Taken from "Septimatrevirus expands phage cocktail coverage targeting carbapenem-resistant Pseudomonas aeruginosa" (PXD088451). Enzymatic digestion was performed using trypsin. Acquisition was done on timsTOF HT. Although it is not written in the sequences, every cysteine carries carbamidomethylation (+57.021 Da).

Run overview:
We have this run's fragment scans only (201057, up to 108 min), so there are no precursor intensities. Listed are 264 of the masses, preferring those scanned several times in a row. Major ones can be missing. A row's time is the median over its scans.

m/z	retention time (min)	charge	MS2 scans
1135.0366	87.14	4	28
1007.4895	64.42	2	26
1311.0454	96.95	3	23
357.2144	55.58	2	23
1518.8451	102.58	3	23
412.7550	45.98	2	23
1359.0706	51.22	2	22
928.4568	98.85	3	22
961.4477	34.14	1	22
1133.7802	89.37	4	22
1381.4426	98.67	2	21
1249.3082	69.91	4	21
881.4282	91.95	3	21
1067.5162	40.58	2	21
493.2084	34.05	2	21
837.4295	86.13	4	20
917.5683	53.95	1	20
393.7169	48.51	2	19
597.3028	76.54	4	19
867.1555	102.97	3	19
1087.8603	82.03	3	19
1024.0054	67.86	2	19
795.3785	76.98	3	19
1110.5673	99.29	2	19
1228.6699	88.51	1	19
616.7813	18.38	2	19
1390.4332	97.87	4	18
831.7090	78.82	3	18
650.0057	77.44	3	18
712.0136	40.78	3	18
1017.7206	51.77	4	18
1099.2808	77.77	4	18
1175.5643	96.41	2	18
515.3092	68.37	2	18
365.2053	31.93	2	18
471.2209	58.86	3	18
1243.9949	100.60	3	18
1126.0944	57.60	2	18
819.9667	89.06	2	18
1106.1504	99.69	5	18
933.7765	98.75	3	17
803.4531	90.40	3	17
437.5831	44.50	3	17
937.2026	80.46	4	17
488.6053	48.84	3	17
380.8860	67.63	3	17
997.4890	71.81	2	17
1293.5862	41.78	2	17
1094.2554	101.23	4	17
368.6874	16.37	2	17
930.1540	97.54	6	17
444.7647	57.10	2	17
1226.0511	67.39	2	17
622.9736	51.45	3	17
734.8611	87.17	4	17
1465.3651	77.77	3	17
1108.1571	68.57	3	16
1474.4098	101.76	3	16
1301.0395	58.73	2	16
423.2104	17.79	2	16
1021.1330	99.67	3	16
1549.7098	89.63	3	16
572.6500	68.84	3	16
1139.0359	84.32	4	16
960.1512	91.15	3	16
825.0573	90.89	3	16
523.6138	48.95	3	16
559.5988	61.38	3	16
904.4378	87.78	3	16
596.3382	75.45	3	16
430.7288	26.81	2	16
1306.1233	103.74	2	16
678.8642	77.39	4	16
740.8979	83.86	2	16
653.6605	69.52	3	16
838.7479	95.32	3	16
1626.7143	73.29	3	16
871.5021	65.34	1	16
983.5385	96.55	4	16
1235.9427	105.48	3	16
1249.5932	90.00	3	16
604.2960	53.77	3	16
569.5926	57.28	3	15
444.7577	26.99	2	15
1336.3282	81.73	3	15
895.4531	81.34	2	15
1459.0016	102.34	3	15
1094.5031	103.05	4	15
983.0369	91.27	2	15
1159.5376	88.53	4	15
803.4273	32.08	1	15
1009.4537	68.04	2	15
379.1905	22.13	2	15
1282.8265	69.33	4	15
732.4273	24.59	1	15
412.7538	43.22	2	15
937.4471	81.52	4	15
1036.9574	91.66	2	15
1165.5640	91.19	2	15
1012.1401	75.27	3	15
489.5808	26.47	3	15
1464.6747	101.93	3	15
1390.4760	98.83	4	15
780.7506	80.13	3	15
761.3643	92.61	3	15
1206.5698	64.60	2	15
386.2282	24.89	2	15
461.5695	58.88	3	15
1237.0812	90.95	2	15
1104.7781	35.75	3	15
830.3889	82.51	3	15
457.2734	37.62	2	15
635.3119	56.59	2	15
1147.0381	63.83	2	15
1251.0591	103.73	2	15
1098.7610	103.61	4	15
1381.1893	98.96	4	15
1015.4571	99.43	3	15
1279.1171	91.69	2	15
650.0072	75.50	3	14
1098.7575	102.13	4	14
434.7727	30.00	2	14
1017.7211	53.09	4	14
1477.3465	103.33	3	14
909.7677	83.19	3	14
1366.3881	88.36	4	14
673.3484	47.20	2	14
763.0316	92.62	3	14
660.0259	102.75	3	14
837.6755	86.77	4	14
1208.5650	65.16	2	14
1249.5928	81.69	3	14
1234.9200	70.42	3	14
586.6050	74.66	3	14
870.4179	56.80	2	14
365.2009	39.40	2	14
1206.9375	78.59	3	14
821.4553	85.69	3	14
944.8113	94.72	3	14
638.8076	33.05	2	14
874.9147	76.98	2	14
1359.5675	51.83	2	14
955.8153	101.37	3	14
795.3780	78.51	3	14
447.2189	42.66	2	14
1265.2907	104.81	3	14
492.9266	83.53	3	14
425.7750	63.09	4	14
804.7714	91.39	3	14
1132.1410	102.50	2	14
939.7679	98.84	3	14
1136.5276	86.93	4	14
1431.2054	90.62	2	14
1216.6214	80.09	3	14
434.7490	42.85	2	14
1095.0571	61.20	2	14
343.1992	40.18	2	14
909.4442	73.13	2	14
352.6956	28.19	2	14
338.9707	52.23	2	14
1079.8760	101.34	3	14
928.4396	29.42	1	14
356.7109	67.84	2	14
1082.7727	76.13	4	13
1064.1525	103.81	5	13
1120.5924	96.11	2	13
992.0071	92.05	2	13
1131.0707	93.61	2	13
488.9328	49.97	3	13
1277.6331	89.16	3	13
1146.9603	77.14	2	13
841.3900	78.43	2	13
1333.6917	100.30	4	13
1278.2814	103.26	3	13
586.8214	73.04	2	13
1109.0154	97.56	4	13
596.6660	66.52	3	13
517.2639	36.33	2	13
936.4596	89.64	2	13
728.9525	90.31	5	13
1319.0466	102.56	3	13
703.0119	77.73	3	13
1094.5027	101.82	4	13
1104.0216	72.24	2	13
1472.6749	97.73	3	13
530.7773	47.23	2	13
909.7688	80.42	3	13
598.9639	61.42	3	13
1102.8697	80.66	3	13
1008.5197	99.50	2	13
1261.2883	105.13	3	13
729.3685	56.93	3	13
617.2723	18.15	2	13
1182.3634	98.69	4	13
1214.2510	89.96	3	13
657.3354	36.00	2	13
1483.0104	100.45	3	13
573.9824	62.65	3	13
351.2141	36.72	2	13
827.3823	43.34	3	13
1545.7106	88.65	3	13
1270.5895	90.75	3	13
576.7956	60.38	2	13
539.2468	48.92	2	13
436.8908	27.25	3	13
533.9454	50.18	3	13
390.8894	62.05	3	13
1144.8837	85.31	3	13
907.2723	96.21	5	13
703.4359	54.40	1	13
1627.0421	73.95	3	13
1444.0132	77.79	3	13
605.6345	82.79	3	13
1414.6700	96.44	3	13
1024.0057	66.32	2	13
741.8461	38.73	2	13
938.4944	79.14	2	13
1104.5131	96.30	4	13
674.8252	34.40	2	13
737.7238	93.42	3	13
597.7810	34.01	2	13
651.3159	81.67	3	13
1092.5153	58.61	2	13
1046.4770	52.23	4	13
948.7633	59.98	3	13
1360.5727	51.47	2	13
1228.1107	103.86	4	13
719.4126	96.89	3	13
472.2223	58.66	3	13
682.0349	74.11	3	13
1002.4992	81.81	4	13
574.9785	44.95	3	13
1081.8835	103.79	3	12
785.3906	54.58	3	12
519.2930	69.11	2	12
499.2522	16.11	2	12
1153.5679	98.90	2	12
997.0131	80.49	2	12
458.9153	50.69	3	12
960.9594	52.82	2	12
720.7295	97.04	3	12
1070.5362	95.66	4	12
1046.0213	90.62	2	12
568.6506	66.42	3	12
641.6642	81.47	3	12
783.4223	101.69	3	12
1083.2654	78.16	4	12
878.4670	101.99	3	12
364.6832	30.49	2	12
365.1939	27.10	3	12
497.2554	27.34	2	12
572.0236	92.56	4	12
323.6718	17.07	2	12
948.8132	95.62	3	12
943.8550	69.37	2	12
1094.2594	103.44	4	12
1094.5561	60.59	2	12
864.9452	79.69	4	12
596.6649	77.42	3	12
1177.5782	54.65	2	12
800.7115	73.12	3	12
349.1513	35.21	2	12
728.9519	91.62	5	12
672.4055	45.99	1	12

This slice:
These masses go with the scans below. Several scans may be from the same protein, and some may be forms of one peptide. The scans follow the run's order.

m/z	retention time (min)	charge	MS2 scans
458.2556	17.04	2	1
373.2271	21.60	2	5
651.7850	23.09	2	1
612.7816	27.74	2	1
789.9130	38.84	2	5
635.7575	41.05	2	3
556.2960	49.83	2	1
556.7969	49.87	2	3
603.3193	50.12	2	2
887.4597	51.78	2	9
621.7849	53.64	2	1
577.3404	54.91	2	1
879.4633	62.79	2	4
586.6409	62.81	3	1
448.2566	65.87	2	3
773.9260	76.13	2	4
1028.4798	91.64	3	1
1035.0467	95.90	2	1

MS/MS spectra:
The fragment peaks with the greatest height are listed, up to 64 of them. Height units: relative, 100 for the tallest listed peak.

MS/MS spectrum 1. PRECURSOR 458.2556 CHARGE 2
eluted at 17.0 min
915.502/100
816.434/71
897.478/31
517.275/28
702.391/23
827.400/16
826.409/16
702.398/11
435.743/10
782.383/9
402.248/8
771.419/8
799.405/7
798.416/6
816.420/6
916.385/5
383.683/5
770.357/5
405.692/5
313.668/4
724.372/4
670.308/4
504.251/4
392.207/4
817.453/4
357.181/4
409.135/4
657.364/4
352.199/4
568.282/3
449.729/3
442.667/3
Possible sequences: no confident match

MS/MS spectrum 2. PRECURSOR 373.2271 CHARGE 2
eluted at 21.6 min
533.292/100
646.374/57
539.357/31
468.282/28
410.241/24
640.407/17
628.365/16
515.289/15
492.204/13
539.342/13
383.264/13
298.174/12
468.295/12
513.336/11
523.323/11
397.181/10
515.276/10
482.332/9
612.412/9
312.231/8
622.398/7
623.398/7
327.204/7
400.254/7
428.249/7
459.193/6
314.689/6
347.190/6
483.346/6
Possible sequences:
1) VIVATDK: about even, 55%
Peak labels:
mz,ion
533.292,y5+
646.374,y6+
628.365,y6-H2O+
383.264,b4+
515.276,y5-H2O+
312.231,b3+
314.689,y6-H2O++

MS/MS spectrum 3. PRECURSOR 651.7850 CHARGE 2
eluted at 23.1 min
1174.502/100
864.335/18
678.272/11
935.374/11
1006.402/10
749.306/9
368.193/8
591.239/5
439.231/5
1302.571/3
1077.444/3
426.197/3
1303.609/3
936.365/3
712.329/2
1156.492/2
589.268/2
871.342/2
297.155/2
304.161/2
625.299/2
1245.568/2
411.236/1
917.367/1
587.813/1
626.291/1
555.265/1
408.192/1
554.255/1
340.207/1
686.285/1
Possible sequences:
1) GAPAAADASGDDER: almost certain, 99%
Peak labels:
mz,ion
1174.502,y12+
864.335,y8+
678.272,y6+
935.374,y9+
1006.402,y10+
749.306,y7+
368.193,b5+
591.239,y5+
439.231,b6+
1077.444,y11+
426.197,internal-PAAAD
712.329,b9+
1156.492,y12-H2O+
297.155,b4+
304.161,y2+
625.299,b8+
411.236,a6+
917.367,y9-H2O+
554.255,b7+

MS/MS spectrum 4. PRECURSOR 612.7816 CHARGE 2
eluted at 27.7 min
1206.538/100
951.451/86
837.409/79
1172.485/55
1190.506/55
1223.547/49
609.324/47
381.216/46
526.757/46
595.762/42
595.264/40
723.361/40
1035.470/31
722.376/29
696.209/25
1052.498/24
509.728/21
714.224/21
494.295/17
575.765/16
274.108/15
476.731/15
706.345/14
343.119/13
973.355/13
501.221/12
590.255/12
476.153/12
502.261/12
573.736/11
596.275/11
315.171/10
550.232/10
Possible sequences:
1) GDTNNNDLYAK: almost certain, 99%
Peak labels:
mz,ion
951.451,y8+
837.409,y7+
609.324,y5+
381.216,y3+
526.757,y9++
723.361,y6+
1035.470,y9-NH3+
1052.498,y9+
714.224,b7-NH3+
494.295,y4+
575.765,y10-NH3++
274.108,b3+
706.345,y6-NH3+

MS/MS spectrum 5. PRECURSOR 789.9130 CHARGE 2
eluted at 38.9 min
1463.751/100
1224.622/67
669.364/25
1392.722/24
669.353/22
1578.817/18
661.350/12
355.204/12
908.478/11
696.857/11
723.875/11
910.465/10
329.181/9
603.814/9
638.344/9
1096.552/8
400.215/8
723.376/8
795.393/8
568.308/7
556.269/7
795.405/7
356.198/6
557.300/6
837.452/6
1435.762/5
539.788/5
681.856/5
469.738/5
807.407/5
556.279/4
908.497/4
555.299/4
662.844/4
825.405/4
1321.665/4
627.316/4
Possible sequences:
1) KAEAPATPAASTQPAAP: almost certain, 99%
Peak labels:
mz,ion
1463.751,b16+
1224.622,b13+
1392.722,b15+
669.353,b7+
1578.817,precursor+
661.350,b14++
355.204,y4+
908.478,b10+
696.857,b15++
723.875,b16-NH3++
910.465,y10+
329.181,b3+
603.814,b13-H2O++
1096.552,b12+
400.215,b4+
723.376,b16-H2O++
568.308,b6+
556.269,internal-PAASTQ
795.405,y9-H2O+
837.452,b9+
539.788,b12-H2O++
1321.665,b14+

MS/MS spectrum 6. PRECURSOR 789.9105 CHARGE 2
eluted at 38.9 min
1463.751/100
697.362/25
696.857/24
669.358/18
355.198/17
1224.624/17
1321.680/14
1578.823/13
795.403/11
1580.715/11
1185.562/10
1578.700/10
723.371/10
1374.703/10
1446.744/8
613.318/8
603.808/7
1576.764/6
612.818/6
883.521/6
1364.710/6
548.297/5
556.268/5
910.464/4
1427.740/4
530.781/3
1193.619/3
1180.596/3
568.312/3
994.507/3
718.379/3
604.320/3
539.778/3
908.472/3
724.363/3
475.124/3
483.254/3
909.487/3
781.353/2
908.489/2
The same precursor as scan 5 and at about the same time. Recurring here: that scan's b7+, b10+, b13+, b14+, b15++, b16+, y4+ and y10+.
Possible sequences:
1) KAEAPATPAASTQPAAP: almost certain, 99%
Peak labels:
mz,ion
1463.751,b16+
697.362,b15++ 13C
696.857,b15++
669.358,b7+
355.198,y4+
1224.624,b13+
1321.680,b14+
1578.823,precursor+
795.403,y9-H2O+
723.371,b16-H2O++
1374.703,b15-H2O+
1446.744,b16-NH3+
613.318,b13++ 13C
603.808,b13-H2O++
612.818,b13++
910.464,y10+
568.312,b6+
539.778,b12-H2O++
724.363,y8-H2O+
483.254,y5+
909.487,b10+ 13C
908.489,b10+

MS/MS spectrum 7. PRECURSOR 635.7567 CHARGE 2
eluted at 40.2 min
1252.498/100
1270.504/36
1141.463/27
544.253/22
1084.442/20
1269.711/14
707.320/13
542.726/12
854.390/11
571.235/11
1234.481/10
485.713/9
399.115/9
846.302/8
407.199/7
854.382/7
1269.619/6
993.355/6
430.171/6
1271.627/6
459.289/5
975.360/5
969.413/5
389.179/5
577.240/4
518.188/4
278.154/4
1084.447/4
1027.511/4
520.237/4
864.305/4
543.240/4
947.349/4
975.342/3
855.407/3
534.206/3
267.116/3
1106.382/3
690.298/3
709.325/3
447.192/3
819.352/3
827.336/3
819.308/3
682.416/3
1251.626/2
Possible sequences:
1) EGN[Deamidated]DFYHEMK: almost certain, 99%
Peak labels:
mz,ion
1270.504,precursor+
1141.463,y9+
544.253,y4+
1084.442,y8+
707.320,y5+
542.726,y8++
854.390,y6+
571.235,y9++
399.115,b4-H2O+
846.302,b7-H2O+
407.199,y3+
993.355,b8+
430.171,internal-YHE
969.413,y7+
577.240,internal-FYHE
278.154,y2+
864.305,b7+
975.342,b8-H2O+
534.206,y8-NH3++
1106.382,b9-H2O+
690.298,y5-NH3+

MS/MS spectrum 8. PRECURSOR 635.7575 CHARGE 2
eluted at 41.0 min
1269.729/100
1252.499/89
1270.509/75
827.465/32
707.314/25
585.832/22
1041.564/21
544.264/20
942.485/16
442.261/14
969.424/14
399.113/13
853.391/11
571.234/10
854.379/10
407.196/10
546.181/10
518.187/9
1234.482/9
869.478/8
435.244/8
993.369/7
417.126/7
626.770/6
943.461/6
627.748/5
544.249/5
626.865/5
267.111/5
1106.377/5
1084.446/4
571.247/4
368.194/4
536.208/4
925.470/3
The same precursor as scan 7. The peaks in common include scan 7's b8+, y3+, y4+, y5+, y6+, y7+, y8+ and y9++.
Possible sequences:
1) EGN[Deamidated]DFYHEMK: almost certain, 98%
Peak labels:
mz,ion
1270.509,precursor+
707.314,y5+
969.424,y7+
399.113,b4-H2O+
571.234,y9++
854.379,y6+
407.196,y3+
546.181,b5-H2O+
993.369,b8+
417.126,b4+
544.249,y4+
1106.377,b9-H2O+
1084.446,y8+

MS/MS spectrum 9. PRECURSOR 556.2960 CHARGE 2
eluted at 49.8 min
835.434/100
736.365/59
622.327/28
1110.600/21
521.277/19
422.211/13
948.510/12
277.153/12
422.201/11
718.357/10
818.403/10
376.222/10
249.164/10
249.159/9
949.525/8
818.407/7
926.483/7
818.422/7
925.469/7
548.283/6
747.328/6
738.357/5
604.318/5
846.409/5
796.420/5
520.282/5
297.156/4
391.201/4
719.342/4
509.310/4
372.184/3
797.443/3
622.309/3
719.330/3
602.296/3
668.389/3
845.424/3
Possible sequences:
1) YLVNTVGMSK: almost certain, 99%
Peak labels:
mz,ion
835.434,y8+
736.365,y7+
622.327,y6+
521.277,y5+
422.211,y4+
948.510,y9+
277.153,b2+
718.357,y7-H2O+
376.222,b3+
249.159,a2+
818.407,y8-NH3+
604.318,y6-H2O+
719.342,y7-NH3+

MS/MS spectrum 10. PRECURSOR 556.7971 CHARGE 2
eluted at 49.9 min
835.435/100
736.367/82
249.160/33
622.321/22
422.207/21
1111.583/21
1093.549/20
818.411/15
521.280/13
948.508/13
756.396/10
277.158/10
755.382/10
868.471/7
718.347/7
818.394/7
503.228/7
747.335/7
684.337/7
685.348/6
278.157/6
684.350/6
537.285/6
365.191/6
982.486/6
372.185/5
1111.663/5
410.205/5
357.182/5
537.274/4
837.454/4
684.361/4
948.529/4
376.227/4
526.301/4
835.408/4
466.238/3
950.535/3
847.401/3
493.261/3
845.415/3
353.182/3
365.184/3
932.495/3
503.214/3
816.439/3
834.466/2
Possible sequences:
1) YLVNTVGMSK with an M+1 precursor: almost certain, 99%
Peak labels:
mz,ion
835.435,y8+
736.367,y7+
249.160,a2+
622.321,y6+
422.207,y4+
1111.583,precursor+
818.411,y8-NH3+
521.280,y5+
948.508,y9+
277.158,b2+
718.347,y7-H2O+
372.185,internal-NTVG
376.227,b3+
365.184,y3+

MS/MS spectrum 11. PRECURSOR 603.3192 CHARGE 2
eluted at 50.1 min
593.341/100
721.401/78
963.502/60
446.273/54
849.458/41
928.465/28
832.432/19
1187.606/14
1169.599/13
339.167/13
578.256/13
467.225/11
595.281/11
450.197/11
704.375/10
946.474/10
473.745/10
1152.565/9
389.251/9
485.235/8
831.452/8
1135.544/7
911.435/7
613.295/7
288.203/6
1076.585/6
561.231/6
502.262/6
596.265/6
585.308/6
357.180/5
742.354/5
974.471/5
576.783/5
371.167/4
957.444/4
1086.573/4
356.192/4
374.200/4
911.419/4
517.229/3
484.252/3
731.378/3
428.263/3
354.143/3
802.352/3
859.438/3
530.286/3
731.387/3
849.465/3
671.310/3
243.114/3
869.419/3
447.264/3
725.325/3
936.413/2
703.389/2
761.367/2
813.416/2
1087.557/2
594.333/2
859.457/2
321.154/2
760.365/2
Possible sequences:
1) ELNQQFGTLR: almost certain, 99%
Peak labels:
mz,ion
593.341,y5+
721.401,y6+
963.502,y8+
446.273,y4+
849.458,y7+
832.432,y7-NH3+
339.167,b3-H2O+
467.225,b4-H2O+
595.281,b5-H2O+
704.375,y6-NH3+
946.474,y8-NH3+
473.745,y8-NH3++
389.251,y3+
485.235,b4+
831.452,y7-H2O+
613.295,b5+
288.203,y2+
1076.585,y9+
596.265,b5-NH3+
357.180,b3+
742.354,b6-H2O+
371.167,internal-NQQ
356.192,internal-LNQ
484.252,internal-LNQQ
428.263,y4-H2O+
530.286,y9-NH3++
703.389,y6-H2O+
760.365,b6+

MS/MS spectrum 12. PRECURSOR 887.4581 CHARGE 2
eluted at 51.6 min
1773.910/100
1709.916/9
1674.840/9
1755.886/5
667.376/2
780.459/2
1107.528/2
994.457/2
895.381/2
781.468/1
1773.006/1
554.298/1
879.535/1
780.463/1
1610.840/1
Possible sequences:
1) VPQGTALIVNDM[Oxidation]SSTPK: highly likely, 90%
Peak labels:
mz,ion
1773.910,precursor+
1674.840,y16+
667.376,b7+
1107.528,y10+
994.457,y9+
895.381,y8+
554.298,b6+
879.535,b9+
780.463,b8+
1610.840,y16-CH4SO+

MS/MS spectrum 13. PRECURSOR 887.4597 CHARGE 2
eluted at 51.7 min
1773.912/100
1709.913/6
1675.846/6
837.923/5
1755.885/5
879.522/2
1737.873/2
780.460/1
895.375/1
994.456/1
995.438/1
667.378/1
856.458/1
Same precursor as scan 12 and at about the same time. Recurring here: that scan's b7+, b8+, b9+, y8+ and y9+.
Possible sequences:
1) VPQGTALIVNDM[Oxidation]SSTPK: highly likely, 90%
Peak labels:
mz,ion
1773.912,precursor+
837.923,y16++
879.522,b9+
780.460,b8+
895.375,y8+
994.456,y9+
667.378,b7+

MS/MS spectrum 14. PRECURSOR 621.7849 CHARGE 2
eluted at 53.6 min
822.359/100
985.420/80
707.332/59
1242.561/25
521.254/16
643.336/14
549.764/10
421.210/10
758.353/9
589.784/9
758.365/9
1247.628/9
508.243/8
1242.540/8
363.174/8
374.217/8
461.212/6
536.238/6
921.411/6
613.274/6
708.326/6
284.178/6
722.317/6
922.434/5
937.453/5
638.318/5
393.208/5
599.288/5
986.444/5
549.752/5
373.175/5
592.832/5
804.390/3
Possible sequences:
1) SGLYDWM[Oxidation]AQR: almost certain, 99%
Peak labels:
mz,ion
822.359,y6+
985.420,y7+
707.332,y5+
1242.561,precursor+
521.254,y4+
643.336,y5-CH4SO+
421.210,b4+
589.784,precursor-CH4SO++
758.365,y6-CH4SO+
508.243,a5+
374.217,y3+
536.238,b5+
613.274,precursor-NH3++
722.317,b6+
549.752,y8++

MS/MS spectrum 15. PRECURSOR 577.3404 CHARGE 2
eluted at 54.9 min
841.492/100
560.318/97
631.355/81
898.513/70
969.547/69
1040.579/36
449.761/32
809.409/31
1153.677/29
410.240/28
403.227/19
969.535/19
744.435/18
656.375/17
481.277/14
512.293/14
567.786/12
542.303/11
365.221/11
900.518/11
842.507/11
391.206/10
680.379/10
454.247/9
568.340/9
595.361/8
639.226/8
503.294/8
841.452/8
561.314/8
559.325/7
Possible sequences:
1) IAAGPLAGTLNR: almost certain, 99%
Peak labels:
mz,ion
841.492,y8+
560.318,y5+
631.355,y6+
898.513,y9+
969.547,y10+
1040.579,y11+
449.761,y9++
1153.677,precursor+
410.240,b5+
744.435,y7+
542.303,y5-H2O+
568.340,precursor-H2O++
503.294,y4+

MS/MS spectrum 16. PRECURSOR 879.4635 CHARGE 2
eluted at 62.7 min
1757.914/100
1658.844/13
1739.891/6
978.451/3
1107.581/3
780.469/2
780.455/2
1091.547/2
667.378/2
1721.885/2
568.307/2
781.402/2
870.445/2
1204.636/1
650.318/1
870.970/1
Compared with scan 12, this peptide measures about 15.99 Da lighter. Recurring here: scan 12's b7+ and b8+. Shifted by that mass: scan 12's y9+ to 978.451, y10+ to 1091.547, y16+ to 1658.844.
Possible sequences:
1) VPQGTALIVNDMSSTPK: highly likely, 90%
Peak labels:
mz,ion
1757.914,precursor+
1658.844,y16+
978.451,y9+
780.455,b8+
1091.547,y10+
667.378,b7+
781.402,y15++
870.445,precursor-H2O++
1204.636,y11+
650.318,y6+

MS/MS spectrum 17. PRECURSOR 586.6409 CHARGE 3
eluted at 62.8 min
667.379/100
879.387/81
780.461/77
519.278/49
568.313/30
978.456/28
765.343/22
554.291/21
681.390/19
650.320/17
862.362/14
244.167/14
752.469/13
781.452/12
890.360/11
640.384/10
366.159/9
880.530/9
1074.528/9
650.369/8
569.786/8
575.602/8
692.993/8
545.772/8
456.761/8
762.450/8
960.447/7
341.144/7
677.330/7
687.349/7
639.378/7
Same neutral mass as scan 16, at another charge and at about the same time. Recurring here: scan 16's b7+, b8+, y6+ and y9+.
Possible sequences:
1) VPQGTALIVNDMSSTPK: almost certain, 99%
Peak labels:
mz,ion
667.379,b7+
879.387,y8+
780.461,b8+
519.278,y5+
568.313,internal-PQGTAL
978.456,y9+
765.343,y7+
554.291,b6+
650.320,y6+
862.362,y8-NH3+
244.167,y2+
752.469,a8+
1074.528,y10-NH3+
762.450,b8-H2O+
960.447,y9-H2O+
639.378,a7+

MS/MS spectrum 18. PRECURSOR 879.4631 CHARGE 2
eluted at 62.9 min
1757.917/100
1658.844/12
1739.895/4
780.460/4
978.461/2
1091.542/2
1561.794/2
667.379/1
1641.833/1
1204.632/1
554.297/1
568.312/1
Same precursor as scan 16 and at about the same time. The peaks in common include scan 16's b7+, b8+, y9+, y10+, y11+ and y16+.
Possible sequences:
1) VPQGTALIVNDMSSTPK: highly likely, 90%
Peak labels:
mz,ion
1757.917,precursor+
1658.844,y16+
780.460,b8+
978.461,y9+
1091.542,y10+
1561.794,y15+
667.379,b7+
1641.833,y16-NH3+
1204.632,y11+
554.297,b6+
568.312,internal-PQGTAL

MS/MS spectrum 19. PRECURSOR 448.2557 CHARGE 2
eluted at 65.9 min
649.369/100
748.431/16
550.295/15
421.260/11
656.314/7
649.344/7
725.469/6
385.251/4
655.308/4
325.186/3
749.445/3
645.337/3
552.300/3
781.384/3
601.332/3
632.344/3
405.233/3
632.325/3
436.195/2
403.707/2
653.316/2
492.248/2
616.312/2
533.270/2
Possible sequences:
1) FVVEFVR: highly likely, 90%
Peak labels:
mz,ion
649.369,y5+
748.431,y6+
550.295,y4+
325.186,y5++
632.344,y5-NH3+
533.270,y4-NH3+

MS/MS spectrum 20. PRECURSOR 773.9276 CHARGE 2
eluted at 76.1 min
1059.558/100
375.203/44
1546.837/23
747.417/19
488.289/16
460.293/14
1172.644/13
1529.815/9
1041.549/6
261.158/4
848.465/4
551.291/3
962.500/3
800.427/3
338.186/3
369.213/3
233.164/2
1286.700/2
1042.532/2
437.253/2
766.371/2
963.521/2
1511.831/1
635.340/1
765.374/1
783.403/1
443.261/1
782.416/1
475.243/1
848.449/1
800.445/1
Possible sequences:
1) FLNLPNTPVNVYR: almost certain, 99%
Peak labels:
mz,ion
1059.558,y9+
375.203,b3+
1546.837,precursor+
747.417,y6+
488.289,b4+
460.293,a4+
1172.644,y10+
1041.549,y9-H2O+
261.158,b2+
848.465,y7+
551.291,y4+
962.500,y8+
800.427,b7+
338.186,y2+
233.164,a2+
1286.700,y11+
1042.532,y9-NH3+
437.253,y3+
635.340,y11-NH3++
783.403,b7-NH3+
782.416,b7-H2O+

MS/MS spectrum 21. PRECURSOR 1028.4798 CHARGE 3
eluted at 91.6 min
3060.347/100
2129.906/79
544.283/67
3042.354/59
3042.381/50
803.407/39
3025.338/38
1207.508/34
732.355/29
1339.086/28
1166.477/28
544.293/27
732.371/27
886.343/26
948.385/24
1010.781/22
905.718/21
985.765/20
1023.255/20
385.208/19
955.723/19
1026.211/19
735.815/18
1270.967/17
Possible sequences: no reliable match

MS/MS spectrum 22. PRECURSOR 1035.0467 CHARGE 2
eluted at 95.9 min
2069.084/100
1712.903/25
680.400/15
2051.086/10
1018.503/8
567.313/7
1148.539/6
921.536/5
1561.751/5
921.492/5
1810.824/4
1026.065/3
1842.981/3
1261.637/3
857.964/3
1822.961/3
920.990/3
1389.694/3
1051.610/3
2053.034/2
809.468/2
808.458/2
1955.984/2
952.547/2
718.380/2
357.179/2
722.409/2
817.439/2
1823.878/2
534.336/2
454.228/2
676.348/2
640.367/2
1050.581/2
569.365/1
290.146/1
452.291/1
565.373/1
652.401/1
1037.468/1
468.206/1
Possible sequences:
1) LDQPLIQLESDVEEATLR: almost certain, 99%
Peak labels:
mz,ion
2069.084,precursor+
1712.903,y15+
680.400,b6+
567.313,b5+
1148.539,y10+
921.536,b8+
921.492,y16++ 13C
1261.637,y11+
1822.961,y16-H2O+
920.990,y16++
1389.694,y12+
809.468,b7+ 13C
808.458,b7+
1955.984,y17+
718.380,y6+
357.179,b3+
817.439,y7+
454.228,b4+
1050.581,b9+
565.373,internal-PLIQL
652.401,a6+

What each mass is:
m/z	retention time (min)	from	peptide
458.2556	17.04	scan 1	unknown
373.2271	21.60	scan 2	VIVATDK (uncertain)
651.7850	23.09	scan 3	GAPAAADASGDDER
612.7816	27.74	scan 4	GDTNNNDLYAK
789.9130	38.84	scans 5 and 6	KAEAPATPAASTQPAAP
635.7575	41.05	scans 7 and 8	EGN[Deamidated]DFYHEMK
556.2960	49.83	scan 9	YLVNTVGMSK
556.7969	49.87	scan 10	YLVNTVGMSK with an M+1 precursor
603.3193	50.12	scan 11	ELNQQFGTLR
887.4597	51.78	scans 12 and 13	VPQGTALIVNDM[Oxidation]SSTPK
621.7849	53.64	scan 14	SGLYDWM[Oxidation]AQR
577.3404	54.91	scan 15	IAAGPLAGTLNR
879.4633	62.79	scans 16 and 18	VPQGTALIVNDMSSTPK
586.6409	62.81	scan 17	VPQGTALIVNDMSSTPK
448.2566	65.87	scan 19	FVVEFVR
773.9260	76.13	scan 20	FLNLPNTPVNVYR
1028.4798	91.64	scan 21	unknown
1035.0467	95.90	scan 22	LDQPLIQLESDVEEATLR